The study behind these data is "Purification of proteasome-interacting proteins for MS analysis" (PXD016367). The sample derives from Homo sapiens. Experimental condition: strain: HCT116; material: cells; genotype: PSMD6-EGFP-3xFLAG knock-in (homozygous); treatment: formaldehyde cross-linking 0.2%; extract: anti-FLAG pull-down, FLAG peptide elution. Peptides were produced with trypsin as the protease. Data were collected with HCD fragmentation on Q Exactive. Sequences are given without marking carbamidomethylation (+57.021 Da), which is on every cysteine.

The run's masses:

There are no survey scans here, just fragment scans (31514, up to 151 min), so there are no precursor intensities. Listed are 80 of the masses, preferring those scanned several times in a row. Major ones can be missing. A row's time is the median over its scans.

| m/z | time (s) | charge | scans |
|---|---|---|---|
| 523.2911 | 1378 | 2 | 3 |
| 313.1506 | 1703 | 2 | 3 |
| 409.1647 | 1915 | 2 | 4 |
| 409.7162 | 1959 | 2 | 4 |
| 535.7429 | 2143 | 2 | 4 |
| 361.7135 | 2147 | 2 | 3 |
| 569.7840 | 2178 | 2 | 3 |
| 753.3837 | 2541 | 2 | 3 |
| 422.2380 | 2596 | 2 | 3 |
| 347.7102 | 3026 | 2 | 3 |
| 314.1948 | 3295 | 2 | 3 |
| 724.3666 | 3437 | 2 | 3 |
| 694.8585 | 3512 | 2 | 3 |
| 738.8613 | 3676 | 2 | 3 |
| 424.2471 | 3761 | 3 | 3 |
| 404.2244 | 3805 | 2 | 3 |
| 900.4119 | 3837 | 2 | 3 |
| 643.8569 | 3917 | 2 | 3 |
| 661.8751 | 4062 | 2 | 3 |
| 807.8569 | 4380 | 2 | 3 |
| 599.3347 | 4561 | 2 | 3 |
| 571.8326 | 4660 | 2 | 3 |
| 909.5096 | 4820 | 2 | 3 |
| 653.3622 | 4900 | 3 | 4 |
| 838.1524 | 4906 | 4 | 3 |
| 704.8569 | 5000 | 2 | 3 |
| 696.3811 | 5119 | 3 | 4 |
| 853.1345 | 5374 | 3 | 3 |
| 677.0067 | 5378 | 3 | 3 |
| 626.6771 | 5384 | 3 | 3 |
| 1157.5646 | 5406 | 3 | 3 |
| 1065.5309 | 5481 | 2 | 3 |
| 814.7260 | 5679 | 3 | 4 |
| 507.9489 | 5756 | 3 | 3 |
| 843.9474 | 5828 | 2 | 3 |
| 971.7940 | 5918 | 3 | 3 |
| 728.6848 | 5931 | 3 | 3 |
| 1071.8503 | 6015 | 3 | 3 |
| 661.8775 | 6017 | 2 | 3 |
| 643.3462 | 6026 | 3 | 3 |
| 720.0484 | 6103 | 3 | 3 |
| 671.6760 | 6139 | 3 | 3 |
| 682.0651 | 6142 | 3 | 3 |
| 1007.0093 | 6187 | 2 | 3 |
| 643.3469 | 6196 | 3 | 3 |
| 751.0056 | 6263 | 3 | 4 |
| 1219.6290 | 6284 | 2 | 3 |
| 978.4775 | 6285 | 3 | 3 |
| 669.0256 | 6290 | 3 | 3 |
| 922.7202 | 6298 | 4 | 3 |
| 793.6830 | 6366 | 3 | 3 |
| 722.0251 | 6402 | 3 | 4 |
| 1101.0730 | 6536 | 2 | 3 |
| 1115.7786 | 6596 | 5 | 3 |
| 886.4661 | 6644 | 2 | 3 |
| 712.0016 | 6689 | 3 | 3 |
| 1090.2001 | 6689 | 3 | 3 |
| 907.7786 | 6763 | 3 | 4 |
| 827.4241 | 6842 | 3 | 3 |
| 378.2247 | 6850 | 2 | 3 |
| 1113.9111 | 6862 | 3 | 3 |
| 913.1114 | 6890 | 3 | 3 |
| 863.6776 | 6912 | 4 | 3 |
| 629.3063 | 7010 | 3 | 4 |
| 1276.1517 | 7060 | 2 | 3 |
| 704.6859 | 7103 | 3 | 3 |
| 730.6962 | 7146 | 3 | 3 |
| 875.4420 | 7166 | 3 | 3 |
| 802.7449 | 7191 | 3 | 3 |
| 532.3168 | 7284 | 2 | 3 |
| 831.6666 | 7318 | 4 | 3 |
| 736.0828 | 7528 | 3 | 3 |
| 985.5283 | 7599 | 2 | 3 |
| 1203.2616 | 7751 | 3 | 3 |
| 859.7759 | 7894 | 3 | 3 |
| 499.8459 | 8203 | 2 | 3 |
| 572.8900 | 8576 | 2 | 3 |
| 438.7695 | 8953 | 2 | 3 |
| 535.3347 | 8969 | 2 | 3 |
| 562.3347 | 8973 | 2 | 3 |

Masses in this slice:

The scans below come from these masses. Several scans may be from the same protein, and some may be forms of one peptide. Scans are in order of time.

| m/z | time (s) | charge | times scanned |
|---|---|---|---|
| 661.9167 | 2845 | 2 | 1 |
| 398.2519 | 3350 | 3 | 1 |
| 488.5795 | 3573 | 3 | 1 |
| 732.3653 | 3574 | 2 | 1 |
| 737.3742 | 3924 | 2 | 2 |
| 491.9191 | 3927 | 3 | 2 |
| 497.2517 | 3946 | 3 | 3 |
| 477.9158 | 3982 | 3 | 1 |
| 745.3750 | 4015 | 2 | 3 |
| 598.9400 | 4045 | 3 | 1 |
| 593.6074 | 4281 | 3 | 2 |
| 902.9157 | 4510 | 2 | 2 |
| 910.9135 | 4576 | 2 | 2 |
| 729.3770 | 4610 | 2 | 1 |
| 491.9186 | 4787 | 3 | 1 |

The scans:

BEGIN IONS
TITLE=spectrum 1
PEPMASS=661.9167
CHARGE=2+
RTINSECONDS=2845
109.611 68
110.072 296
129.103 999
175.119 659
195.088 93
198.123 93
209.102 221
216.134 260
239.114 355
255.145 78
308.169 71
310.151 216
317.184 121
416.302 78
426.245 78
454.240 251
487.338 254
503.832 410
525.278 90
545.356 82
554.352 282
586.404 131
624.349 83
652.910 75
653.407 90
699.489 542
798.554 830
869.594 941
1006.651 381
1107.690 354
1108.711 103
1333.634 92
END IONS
Peptide: SKTHAVLVALKR, 0.99
From: Proteasome subunit alpha type-1 (PSMA1, P25786)
Ions assigned: 110.072 (immonium H); 175.119 (y1); 198.123 (b2-H2O); 209.102 (int. HA); 216.134 (b2); 239.114 (int. TH); 308.169 (int. HAV); 310.151 (int. THA); 317.184 (b3); 416.302 (y3); 426.245 (a4); 454.240 (b4); 487.338 (y4); 503.832 (y9^2); 525.278 (b5); 545.356 (y10-H2O^2); 554.352 (y10^2); 586.404 (y5); 624.349 (b6); 652.910 (p-H2O^2); 653.407 (p-NH3^2); 699.489 (y6); 798.554 (y7); 869.594 (y8); 1006.651 (y9); 1107.690 (y10)

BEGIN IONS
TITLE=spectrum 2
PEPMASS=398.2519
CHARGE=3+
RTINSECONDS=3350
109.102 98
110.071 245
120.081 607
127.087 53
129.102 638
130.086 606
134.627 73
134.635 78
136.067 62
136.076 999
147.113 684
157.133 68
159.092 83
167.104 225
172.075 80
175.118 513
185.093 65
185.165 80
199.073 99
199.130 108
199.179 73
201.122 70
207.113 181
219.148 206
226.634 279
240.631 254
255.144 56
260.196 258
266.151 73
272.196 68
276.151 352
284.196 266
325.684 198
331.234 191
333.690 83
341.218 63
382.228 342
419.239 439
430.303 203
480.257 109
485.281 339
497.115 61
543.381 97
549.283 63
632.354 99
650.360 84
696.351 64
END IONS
Peptide: [+26.0157]-SKTHAVLVALK, 0.45
From: Proteasome subunit alpha type-1 (PSMA1, P25786), if the peptide is right
Ions assigned: 110.071 (immonium H); 129.102 (y1-H2O); 130.086 (y1-NH3); 147.113 (y1); 240.631 (b4^2); 260.196 (y2); 272.196 (y5^2); 276.151 (b5^2); 284.196 (int. AVL); 325.684 (b6^2); 331.234 (y3); 382.228 (b7^2); 430.303 (y4); 480.257 (b4); 543.381 (y5); 632.354 (b6-H2O); 650.360 (b6)

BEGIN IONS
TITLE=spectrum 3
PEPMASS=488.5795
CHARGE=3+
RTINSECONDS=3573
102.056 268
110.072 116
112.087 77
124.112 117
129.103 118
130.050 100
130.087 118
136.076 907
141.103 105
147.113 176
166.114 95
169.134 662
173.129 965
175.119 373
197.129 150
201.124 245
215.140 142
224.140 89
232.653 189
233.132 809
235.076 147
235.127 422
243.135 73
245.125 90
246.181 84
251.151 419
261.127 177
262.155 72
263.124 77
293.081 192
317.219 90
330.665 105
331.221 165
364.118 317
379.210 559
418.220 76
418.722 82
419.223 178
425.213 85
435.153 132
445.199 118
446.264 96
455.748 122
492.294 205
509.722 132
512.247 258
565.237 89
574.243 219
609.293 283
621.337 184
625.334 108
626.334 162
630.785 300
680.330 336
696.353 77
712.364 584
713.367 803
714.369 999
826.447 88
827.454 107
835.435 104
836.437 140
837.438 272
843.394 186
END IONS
Peptide: IHQIEYAM[+31.9898]EAVK, 0.90
From: Proteasome subunit alpha type-1 (PSMA1, P25786)
Ions assigned: 102.056 (immonium E); 110.072 (immonium H); 129.103 (y1-H2O); 130.087 (y1-NH3); 136.076 (immonium Y); 147.113 (y1); 246.181 (y2); 251.151 (b2); 317.219 (y3); 364.118 (int. AM[+31.9898]E); 379.210 (b3); 435.153 (int. AM[+31.9898]EA); 446.264 (y4); 492.294 (b4); 609.293 (y5); 621.337 (b5); 680.330 (y6); 843.394 (y7)

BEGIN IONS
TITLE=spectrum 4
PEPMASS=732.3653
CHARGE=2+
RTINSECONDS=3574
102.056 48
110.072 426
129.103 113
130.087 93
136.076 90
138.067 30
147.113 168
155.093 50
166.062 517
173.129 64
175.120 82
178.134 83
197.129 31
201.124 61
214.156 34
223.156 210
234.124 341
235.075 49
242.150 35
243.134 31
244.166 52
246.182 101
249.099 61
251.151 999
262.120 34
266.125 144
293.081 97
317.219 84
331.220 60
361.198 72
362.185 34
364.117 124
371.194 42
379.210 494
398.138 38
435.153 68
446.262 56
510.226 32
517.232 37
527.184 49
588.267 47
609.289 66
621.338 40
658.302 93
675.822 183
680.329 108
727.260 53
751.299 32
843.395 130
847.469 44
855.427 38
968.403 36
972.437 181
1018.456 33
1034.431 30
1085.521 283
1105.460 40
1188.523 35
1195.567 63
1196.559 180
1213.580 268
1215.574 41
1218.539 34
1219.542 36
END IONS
Same neutral mass as scan 3, in a different charge state and at about the same time. Recurring here: that scan's b5, y1, y2, y3, y4, y5, y6 and y7.
Peptide: IHQIEYAM[+31.9898]EAVK, 0.90
From: Proteasome subunit alpha type-1 (PSMA1, P25786)
Ions assigned: 102.056 (immonium E); 110.072 (immonium H); 129.103 (y1-H2O); 130.087 (y1-NH3); 136.076 (immonium Y); 147.113 (y1); 214.156 (int. QI-CO); 223.156 (a2); 235.075 (int. AM[+31.9898]); 242.150 (int. QI); 243.134 (int. IE); 246.182 (y2); 251.151 (b2); 266.125 (int. HQ); 293.081 (int. M[+31.9898]E); 317.219 (y3); 361.198 (b3-H2O); 362.185 (b3-NH3); 364.117 (int. AM[+31.9898]E); 371.194 (int. QIE); 379.210 (b3); 398.138 (int. YAM[+31.9898]); 435.153 (int. AM[+31.9898]EA); 446.262 (y4); 527.184 (int. EYAM[+31.9898]); 609.289 (y5); 621.338 (b5); 675.822 (y11^2); 680.329 (y6); 843.395 (y7); 972.437 (y8); 1085.521 (y9); 1195.567 (y10-H2O); 1196.559 (y10-NH3); 1213.580 (y10); 1218.539 (b10); 1219.542 (b10+i)

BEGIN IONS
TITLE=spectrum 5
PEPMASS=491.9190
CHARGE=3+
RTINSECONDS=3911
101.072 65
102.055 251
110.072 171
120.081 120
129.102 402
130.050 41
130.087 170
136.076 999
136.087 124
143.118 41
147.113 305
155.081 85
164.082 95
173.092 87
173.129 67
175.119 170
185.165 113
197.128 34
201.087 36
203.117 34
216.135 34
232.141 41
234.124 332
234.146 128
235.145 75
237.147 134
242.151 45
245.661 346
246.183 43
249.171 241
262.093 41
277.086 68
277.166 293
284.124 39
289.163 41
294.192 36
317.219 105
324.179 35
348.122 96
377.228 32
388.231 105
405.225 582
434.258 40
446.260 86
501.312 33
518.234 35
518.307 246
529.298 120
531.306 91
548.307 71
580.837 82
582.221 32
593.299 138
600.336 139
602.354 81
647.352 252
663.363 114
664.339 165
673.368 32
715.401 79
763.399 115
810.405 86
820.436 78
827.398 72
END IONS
Compared with scan 3, the neutral mass is about 10.02 Da heavier. Shared peaks include scan 3's y1, y2, y3 and y4.
Peptide: [+26.0157]-IHQIEYAM[+15.9949]EAVK, 0.85
From: Proteasome subunit alpha type-1 (PSMA1, P25786)
Ions assigned: 101.072 (immonium Q); 102.055 (immonium E); 110.072 (immonium H); 129.102 (y1-H2O); 130.087 (y1-NH3); 136.076 (immonium Y); 147.113 (y1); 173.092 (int. EA-CO); 201.087 (int. EA); 203.117 (b3^2); 242.151 (int. QI); 246.183 (y2); 249.171 (a2); 277.086 (int. M[+15.9949]E); 277.166 (b2); 317.219 (y3); 324.179 (b5^2); 348.122 (int. AM[+15.9949]E); 377.228 (a3); 405.225 (b3); 446.260 (y4); 518.307 (b4); 529.298 (y5-CH4SO); 593.299 (y5); 600.336 (y6-CH4SO); 647.352 (b5); 664.339 (y6); 763.399 (y7-CH4SO); 810.405 (b6); 827.398 (y7)

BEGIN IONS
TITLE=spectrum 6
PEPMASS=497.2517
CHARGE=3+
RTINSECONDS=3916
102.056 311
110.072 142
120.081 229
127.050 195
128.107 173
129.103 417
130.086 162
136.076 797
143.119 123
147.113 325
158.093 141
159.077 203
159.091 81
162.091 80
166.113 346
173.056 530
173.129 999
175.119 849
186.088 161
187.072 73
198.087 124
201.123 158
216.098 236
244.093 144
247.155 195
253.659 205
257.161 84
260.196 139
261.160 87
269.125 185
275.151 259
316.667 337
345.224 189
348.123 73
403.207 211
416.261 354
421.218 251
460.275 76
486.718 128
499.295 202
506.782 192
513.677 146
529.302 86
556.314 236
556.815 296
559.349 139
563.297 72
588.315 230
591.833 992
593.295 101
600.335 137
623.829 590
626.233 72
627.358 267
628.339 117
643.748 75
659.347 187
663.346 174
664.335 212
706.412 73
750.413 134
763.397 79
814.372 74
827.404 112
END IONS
Peptide: GDAAVRDELM[+15.9949]AAVR, 0.90
From: 26S proteasome non-ATPase regulatory subunit 6 (PSMD6, Q15008)
Ions assigned: 102.056 (immonium E); 158.093 (y1-NH3); 173.056 (b2); 175.119 (y1); 216.098 (a3); 244.093 (b3); 257.161 (y2-NH3); 345.224 (y3); 416.261 (y4); 556.314 (y10-CH4SO^2); 556.815 (y10-CH4SO^2+i); 563.297 (y5); 588.315 (y10^2); 591.833 (y11-CH4SO^2); 623.829 (y11^2); 659.347 (y12^2); 814.372 (b8)

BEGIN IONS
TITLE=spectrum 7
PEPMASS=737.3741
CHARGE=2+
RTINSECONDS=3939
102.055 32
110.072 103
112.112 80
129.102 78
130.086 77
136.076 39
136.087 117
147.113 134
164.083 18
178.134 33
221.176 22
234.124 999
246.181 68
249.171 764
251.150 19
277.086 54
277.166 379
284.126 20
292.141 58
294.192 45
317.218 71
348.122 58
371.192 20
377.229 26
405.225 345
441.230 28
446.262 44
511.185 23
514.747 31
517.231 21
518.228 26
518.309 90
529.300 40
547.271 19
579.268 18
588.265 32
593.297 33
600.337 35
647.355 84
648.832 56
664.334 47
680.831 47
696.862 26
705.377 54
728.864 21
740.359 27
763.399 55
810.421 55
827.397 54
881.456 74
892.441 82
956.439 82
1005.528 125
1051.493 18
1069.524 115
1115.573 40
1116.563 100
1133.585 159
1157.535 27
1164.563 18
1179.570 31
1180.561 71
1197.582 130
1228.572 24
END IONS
Peptide: [+26.0157]-IHQIEYAM[+15.9949]EAVK, 0.25
From: Proteasome subunit alpha type-1 (PSMA1, P25786), if the peptide is right
Ions assigned: 102.055 (immonium E); 110.072 (immonium H); 112.112 (a1); 129.102 (y1-H2O); 130.086 (y1-NH3); 136.076 (immonium Y); 147.113 (y1); 246.181 (y2); 249.171 (a2); 277.086 (int. M[+15.9949]E); 277.166 (b2); 317.218 (y3); 348.122 (int. AM[+15.9949]E); 371.192 (int. QIE); 377.229 (a3); 405.225 (b3); 441.230 (b7^2); 446.262 (y4); 511.185 (int. EYAM[+15.9949]); 514.747 (b8^2); 518.309 (b4); 529.300 (y5-CH4SO); 579.268 (b9^2); 593.297 (y5); 600.337 (y6-CH4SO); 647.355 (b5); 664.334 (y6); 705.377 (p-CH4SO^2); 728.864 (p-NH3^2); 763.399 (y7-CH4SO); 810.421 (b6); 827.397 (y7); 881.456 (b7); 892.441 (y8-CH4SO); 956.439 (y8); 1005.528 (y9-CH4SO); 1069.524 (y9); 1133.585 (y10-CH4SO); 1157.535 (b9); 1164.563 (b10-CH4SO); 1179.570 (y10-H2O); 1180.561 (y10-NH3); 1197.582 (y10); 1228.572 (b10)

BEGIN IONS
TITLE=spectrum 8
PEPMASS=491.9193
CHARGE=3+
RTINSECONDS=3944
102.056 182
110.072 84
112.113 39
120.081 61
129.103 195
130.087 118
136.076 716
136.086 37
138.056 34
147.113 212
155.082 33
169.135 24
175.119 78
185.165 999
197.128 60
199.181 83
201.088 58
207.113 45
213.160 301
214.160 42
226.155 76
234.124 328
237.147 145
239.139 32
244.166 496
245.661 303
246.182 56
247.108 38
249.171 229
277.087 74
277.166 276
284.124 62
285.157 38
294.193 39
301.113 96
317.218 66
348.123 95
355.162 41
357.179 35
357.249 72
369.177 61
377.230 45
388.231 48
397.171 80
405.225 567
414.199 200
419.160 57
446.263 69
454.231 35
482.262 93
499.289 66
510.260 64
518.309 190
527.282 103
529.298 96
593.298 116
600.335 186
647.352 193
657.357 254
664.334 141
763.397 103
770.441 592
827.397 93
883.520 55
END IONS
The same precursor as scan 5. Recurring here: that scan's b5, y1, y2, y3, y4, y5, y6 and y7.
Peptide: [+26.0157]-IHQIEYAM[+15.9949]EAVK, 0.85
From: Proteasome subunit alpha type-1 (PSMA1, P25786)
Ions assigned: 102.056 (immonium E); 110.072 (immonium H); 112.113 (a1); 129.103 (y1-H2O); 130.087 (y1-NH3); 136.076 (immonium Y); 147.113 (y1); 246.182 (y2); 249.171 (a2); 277.166 (b2); 317.218 (y3); 348.123 (int. AM[+15.9949]E); 357.179 (y9^3); 377.230 (a3); 405.225 (b3); 414.199 (y7^2); 419.160 (int. AM[+15.9949]EA); 446.263 (y4); 518.309 (b4); 529.298 (y5-CH4SO); 593.298 (y5); 600.335 (y6-CH4SO); 647.352 (b5); 664.334 (y6); 763.397 (y7-CH4SO); 827.397 (y7)

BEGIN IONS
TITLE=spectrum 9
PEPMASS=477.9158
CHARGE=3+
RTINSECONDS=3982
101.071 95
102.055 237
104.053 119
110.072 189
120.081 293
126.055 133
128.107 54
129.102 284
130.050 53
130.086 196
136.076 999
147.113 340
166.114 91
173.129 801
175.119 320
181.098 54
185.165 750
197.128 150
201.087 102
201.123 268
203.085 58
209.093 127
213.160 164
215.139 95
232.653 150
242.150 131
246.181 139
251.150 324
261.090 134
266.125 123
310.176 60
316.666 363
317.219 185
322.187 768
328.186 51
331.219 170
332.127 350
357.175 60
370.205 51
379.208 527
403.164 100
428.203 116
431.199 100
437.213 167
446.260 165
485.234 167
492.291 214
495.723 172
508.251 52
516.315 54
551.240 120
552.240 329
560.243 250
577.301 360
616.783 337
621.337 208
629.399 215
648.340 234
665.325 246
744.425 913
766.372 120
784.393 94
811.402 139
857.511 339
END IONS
Relative to scan 4, this peptide measures about 31.99 Da lighter. The peaks in common include scan 4's b2, b3, b5, y1, y2, y3 and y4. Shifted by that mass: scan 4's y5 to 577.301, y6 to 648.340, y7 to 811.402.
Peptide: IHQIEYAMEAVK, 0.99
From: Proteasome subunit alpha type-1 (PSMA1, P25786)
Ions assigned: 101.071 (immonium Q); 102.055 (immonium E); 104.053 (immonium M); 110.072 (immonium H); 129.102 (y1-H2O); 130.086 (y1-NH3); 136.076 (immonium Y); 147.113 (y1); 246.181 (y2); 251.150 (b2); 317.219 (y3); 332.127 (int. AME); 379.208 (b3); 403.164 (int. AMEA); 446.260 (y4); 485.234 (b8-NH3^2); 492.291 (b4); 508.251 (int. HQIE); 577.301 (y5); 621.337 (b5); 648.340 (y6); 784.393 (b6); 811.402 (y7)
Looks chimeric with: VLDLQQIK [z=2] - 213.160 (b2); 328.186 (b3); 516.315 (y4); 629.399 (y5); 744.425 (y6); 857.511 (y7)

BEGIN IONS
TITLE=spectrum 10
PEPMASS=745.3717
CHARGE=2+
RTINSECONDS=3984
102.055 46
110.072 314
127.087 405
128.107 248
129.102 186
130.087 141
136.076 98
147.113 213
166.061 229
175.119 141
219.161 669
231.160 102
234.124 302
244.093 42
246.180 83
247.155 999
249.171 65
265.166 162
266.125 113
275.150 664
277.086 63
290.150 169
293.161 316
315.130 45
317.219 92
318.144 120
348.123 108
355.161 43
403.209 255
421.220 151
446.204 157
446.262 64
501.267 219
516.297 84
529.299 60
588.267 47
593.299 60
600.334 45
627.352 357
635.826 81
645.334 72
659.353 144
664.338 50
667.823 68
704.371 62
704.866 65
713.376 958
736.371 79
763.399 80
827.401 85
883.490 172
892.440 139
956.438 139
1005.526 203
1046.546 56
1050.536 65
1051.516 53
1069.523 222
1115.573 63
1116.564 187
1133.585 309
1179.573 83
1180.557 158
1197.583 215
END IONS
Against scan 8, the neutral mass is about 15.99 Da heavier. Recurring here: scan 8's y1, y2, y3, y4, y5, y6 and y7. Moved by the same mass: that scan's b2 to 293.161, b3 to 421.220.
Peptide: [+42.0106]-IHQIEYAM[+15.9949]EAVK, 0.85
From: Proteasome subunit alpha type-1 (PSMA1, P25786)
Ions assigned: 102.055 (immonium E); 110.072 (immonium H); 128.107 (a1); 129.102 (y1-H2O); 130.087 (y1-NH3); 136.076 (immonium Y); 147.113 (y1); 246.180 (y2); 265.166 (a2); 275.150 (b2-H2O); 293.161 (b2); 317.219 (y3); 348.123 (int. AM[+15.9949]E); 403.209 (b3-H2O); 421.220 (b3); 446.262 (y4); 516.297 (b4-H2O); 529.299 (y5-CH4SO); 593.299 (y5); 600.334 (y6-CH4SO); 635.826 (y11-CH4SO^2); 645.334 (b5-H2O); 664.338 (y6); 667.823 (y11^2); 713.376 (p-CH4SO^2); 736.371 (p-H2O^2); 763.399 (y7-CH4SO); 827.401 (y7); 892.440 (y8-CH4SO); 956.438 (y8); 1005.526 (y9-CH4SO); 1051.516 (y9-H2O); 1069.523 (y9); 1133.585 (y10-CH4SO); 1179.573 (y10-H2O); 1180.557 (y10-NH3); 1197.583 (y10)

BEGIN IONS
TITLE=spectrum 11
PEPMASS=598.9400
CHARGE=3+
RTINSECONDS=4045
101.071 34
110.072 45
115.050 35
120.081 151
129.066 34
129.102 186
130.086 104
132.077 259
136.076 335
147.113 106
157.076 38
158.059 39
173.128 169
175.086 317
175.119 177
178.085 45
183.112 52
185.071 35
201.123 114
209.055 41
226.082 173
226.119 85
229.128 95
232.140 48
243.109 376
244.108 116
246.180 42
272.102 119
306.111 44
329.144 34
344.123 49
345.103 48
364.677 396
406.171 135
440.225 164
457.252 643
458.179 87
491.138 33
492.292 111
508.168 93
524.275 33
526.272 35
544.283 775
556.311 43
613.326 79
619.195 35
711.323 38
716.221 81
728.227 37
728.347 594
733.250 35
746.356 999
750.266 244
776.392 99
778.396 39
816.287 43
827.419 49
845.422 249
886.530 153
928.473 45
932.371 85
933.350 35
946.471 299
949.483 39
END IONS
Peptide: NQYDNDVTVW[+15.9949]SPQGR, 0.90
From: Proteasome subunit alpha type-1 (PSMA1, P25786)
Ions assigned: 101.071 (immonium Q); 136.076 (immonium Y); 173.128 (int. VT-CO); 175.119 (y1); 183.112 (int. VT-H2O); 201.123 (int. VT); 226.082 (b2-NH3); 226.119 (int. PQ); 229.128 (y4^2); 232.140 (y2); 243.109 (b2); 329.144 (int. NDV); 345.103 (int. DND); 364.677 (y6-H2O^2); 406.171 (b3); 440.225 (y4-NH3); 457.252 (y4); 508.168 (int. YDND); 526.272 (y5-H2O); 544.283 (y5); 728.347 (y6-H2O); 746.356 (y6); 750.266 (b6); 827.419 (y7-H2O); 845.422 (y7); 932.371 (b8-H2O); 933.350 (b8-NH3); 946.471 (y8)

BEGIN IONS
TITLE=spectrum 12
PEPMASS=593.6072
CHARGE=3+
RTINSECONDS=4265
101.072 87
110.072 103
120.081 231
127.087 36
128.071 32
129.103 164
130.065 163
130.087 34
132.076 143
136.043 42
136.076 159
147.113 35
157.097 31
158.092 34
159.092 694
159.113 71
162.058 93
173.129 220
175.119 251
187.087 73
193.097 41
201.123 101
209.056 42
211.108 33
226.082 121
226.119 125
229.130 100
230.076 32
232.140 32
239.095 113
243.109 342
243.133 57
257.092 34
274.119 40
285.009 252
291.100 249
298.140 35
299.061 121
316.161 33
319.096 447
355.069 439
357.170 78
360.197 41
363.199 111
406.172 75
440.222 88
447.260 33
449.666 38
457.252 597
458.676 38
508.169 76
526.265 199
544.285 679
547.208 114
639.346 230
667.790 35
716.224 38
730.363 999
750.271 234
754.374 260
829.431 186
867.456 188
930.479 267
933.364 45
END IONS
Relative to scan 11, this peptide measures about 16.00 Da lighter. The peaks in common include that scan's b2, b3, b6, y1, y2, y4, y4^2 and y5. Shifted by that mass: that scan's y6 to 730.363, y7 to 829.431, y8 to 930.479.
Peptide: NQYDNDVTVWSPQGR, 0.99
From: Proteasome subunit alpha type-1 (PSMA1, P25786)
Ions assigned: 101.072 (immonium Q); 136.076 (immonium Y); 158.092 (y1-NH3); 159.092 (immonium W); 173.129 (int. VT-CO); 175.119 (y1); 201.123 (int. VT); 226.082 (b2-NH3); 226.119 (int. PQ); 229.130 (y4^2); 230.076 (int. DN); 232.140 (y2); 243.109 (b2); 274.119 (int. WS); 357.170 (y6-NH3^2); 360.197 (y3); 406.172 (b3); 440.222 (y4-NH3); 457.252 (y4); 508.169 (int. YDND); 544.285 (y5); 730.363 (y6); 750.271 (b6); 829.431 (y7); 930.479 (y8); 933.364 (b8-NH3)

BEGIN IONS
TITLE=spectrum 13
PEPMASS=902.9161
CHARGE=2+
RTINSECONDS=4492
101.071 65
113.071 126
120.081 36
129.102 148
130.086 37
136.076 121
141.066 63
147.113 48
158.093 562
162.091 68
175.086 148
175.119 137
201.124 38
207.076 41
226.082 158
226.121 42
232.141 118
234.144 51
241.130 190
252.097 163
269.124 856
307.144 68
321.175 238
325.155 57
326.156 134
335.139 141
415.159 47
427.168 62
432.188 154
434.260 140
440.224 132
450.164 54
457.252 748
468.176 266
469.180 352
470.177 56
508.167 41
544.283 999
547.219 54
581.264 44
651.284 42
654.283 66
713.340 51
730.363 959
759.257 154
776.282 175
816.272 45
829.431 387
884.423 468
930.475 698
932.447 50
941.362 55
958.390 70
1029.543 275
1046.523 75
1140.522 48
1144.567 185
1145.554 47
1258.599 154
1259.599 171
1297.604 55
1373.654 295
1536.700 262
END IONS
Relative to scan 12, this peptide measures about 26.02 Da heavier. Recurring here: scan 12's y1, y2, y4, y5, y6, y7 and y8. Shifted by that mass: that scan's b2 to 269.124, b3 to 432.188, b6 to 776.282.
Peptide: [+26.0157]-NQYDNDVTVWSPQGR, 0.85
From: Proteasome subunit alpha type-1 (PSMA1, P25786)
Ions assigned: 101.071 (immonium Q); 113.071 (a1); 136.076 (immonium Y); 141.066 (b1); 158.093 (y1-NH3); 175.119 (y1); 201.124 (int. VT); 226.121 (int. PQ); 232.141 (y2); 241.130 (a2); 252.097 (b2-NH3); 269.124 (b2); 415.159 (b3-NH3); 432.188 (b3); 440.224 (y4-NH3); 457.252 (y4); 508.167 (int. YDND); 544.283 (y5); 547.219 (b4); 713.340 (y6-NH3); 730.363 (y6); 759.257 (b6-NH3); 776.282 (b6); 829.431 (y7); 930.475 (y8); 958.390 (b8-H2O); 1029.543 (y9); 1144.567 (y10); 1258.599 (y11); 1259.599 (y11+i); 1373.654 (y12); 1536.700 (y13)

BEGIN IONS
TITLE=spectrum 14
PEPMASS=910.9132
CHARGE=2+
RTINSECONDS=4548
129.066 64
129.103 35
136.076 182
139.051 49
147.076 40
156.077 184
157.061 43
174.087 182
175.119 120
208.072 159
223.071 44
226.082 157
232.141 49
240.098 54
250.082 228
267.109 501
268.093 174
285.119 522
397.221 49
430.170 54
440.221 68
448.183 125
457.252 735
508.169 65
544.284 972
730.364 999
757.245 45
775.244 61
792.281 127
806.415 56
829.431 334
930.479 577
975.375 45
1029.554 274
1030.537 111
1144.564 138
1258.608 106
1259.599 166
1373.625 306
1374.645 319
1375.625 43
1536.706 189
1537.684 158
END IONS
Against scan 12, this peptide measures about 42.01 Da heavier. Recurring here: scan 12's y1, y2, y4, y5, y6, y7 and y8. Shifted by that mass: that scan's b2 to 285.119, b3 to 448.183, b6 to 792.281.
Peptide: [+42.0106]-NQYDNDVTVWSPQGR, 0.80
From: Proteasome subunit alpha type-1 (PSMA1, P25786), if the peptide is right
Ions assigned: 129.066 (a1); 136.076 (immonium Y); 157.061 (b1); 175.119 (y1); 232.141 (y2); 267.109 (b2-H2O); 268.093 (b2-NH3); 285.119 (b2); 430.170 (b3-H2O); 440.221 (y4-NH3); 448.183 (b3); 457.252 (y4); 508.169 (int. YDND); 544.284 (y5); 730.364 (y6); 792.281 (b6); 829.431 (y7); 930.479 (y8); 975.375 (b8-NH3); 1029.554 (y9); 1258.608 (y11); 1536.706 (y13)

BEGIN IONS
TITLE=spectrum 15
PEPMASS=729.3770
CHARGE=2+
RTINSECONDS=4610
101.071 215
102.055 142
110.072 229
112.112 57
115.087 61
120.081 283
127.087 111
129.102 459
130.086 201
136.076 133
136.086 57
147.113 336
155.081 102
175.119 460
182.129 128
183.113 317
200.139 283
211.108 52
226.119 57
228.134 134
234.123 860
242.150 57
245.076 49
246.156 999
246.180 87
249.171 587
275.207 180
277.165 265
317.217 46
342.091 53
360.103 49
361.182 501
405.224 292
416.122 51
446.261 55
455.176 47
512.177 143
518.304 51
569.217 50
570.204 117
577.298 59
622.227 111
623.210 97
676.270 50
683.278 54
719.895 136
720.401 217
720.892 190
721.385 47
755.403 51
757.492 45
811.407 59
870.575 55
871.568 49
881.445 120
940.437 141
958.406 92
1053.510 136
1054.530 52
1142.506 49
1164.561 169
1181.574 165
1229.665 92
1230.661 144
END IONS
Against scan 5, the neutral mass is about 16.00 Da lighter. Recurring here: scan 5's b2, b3, b4, y1, y2, y3 and y4. Moved by the same mass: that scan's y5 to 577.298, y7 to 811.407.
Peptide: [+26.0157]-IHQIEYAMEAVK, 0.90
From: Proteasome subunit alpha type-1 (PSMA1, P25786)
Ions assigned: 101.071 (immonium Q); 102.055 (immonium E); 110.072 (immonium H); 112.112 (a1); 129.102 (y1-H2O); 130.086 (y1-NH3); 136.076 (immonium Y); 147.113 (y1); 246.180 (y2); 249.171 (a2); 277.165 (b2); 317.217 (y3); 405.224 (b3); 446.261 (y4); 518.304 (b4); 577.298 (y5); 811.407 (y7); 881.445 (b7); 940.437 (y8); 1053.510 (y9); 1164.561 (y10-NH3); 1181.574 (y10)

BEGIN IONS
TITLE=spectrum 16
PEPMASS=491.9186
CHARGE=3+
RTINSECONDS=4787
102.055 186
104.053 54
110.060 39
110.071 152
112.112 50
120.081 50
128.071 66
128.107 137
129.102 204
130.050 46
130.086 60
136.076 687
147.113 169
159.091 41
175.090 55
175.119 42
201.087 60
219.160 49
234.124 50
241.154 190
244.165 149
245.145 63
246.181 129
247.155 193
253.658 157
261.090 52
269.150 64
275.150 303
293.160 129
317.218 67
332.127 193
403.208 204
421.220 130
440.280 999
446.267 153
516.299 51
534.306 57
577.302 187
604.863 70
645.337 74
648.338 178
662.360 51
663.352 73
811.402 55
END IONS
Compared with scan 10, this peptide measures about 15.99 Da lighter. Shared peaks include scan 10's b2, b3, y1, y2, y3 and y4. Moved by the same mass: that scan's y5 to 577.302, y6 to 648.338, y7 to 811.402.
Peptide: [+42.0106]-IHQIEYAMEAVK, 0.85
From: Proteasome subunit alpha type-1 (PSMA1, P25786)
Ions assigned: 102.055 (immonium E); 104.053 (immonium M); 110.071 (immonium H); 128.107 (a1); 129.102 (y1-H2O); 130.086 (y1-NH3); 136.076 (immonium Y); 147.113 (y1); 201.087 (int. EA); 246.181 (y2); 261.090 (int. ME); 275.150 (b2-H2O); 293.160 (b2); 317.218 (y3); 332.127 (int. AME); 403.208 (b3-H2O); 421.220 (b3); 446.267 (y4); 516.299 (b4-H2O); 534.306 (b4); 577.302 (y5); 645.337 (b5-H2O); 648.338 (y6); 663.352 (b5); 811.402 (y7)

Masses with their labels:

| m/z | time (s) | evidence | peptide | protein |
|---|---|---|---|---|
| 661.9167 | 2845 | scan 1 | SKTHAVLVALKR | PSMA1 |
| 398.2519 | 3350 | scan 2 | [+26.0157]-SKTHAVLVALK (only a guess) | PSMA1, if the peptide is right |
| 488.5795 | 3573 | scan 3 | IHQIEYAM[+31.9898]EAVK | PSMA1 |
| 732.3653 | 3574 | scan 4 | IHQIEYAM[+31.9898]EAVK | PSMA1 |
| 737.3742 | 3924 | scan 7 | [+26.0157]-IHQIEYAM[+15.9949]EAVK (only a guess) | PSMA1, if the peptide is right |
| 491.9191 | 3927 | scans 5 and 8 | [+26.0157]-IHQIEYAM[+15.9949]EAVK | PSMA1 |
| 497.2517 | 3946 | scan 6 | GDAAVRDELM[+15.9949]AAVR | PSMD6 |
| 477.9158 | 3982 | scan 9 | IHQIEYAMEAVK | PSMA1 |
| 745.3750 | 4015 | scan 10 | [+42.0106]-IHQIEYAM[+15.9949]EAVK | PSMA1 |
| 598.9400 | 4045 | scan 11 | NQYDNDVTVW[+15.9949]SPQGR | PSMA1 |
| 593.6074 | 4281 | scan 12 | NQYDNDVTVWSPQGR | PSMA1 |
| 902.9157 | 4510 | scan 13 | [+26.0157]-NQYDNDVTVWSPQGR | PSMA1 |
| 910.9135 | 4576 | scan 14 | [+42.0106]-NQYDNDVTVWSPQGR (uncertain) | PSMA1, if the peptide is right |
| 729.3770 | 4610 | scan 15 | [+26.0157]-IHQIEYAMEAVK | PSMA1 |
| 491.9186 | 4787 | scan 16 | [+42.0106]-IHQIEYAMEAVK | PSMA1 |

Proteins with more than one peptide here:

- Scans 1, 3, 4, 5, 8, 9, 10, 11, 12, 13, 15 and 16: 3 peptides of Proteasome subunit alpha type-1 (PSMA1, P25786). These scans cover residues 4-30 and 40-51 of its 263 residues. Scans 2, 7 and 14 may belong here too.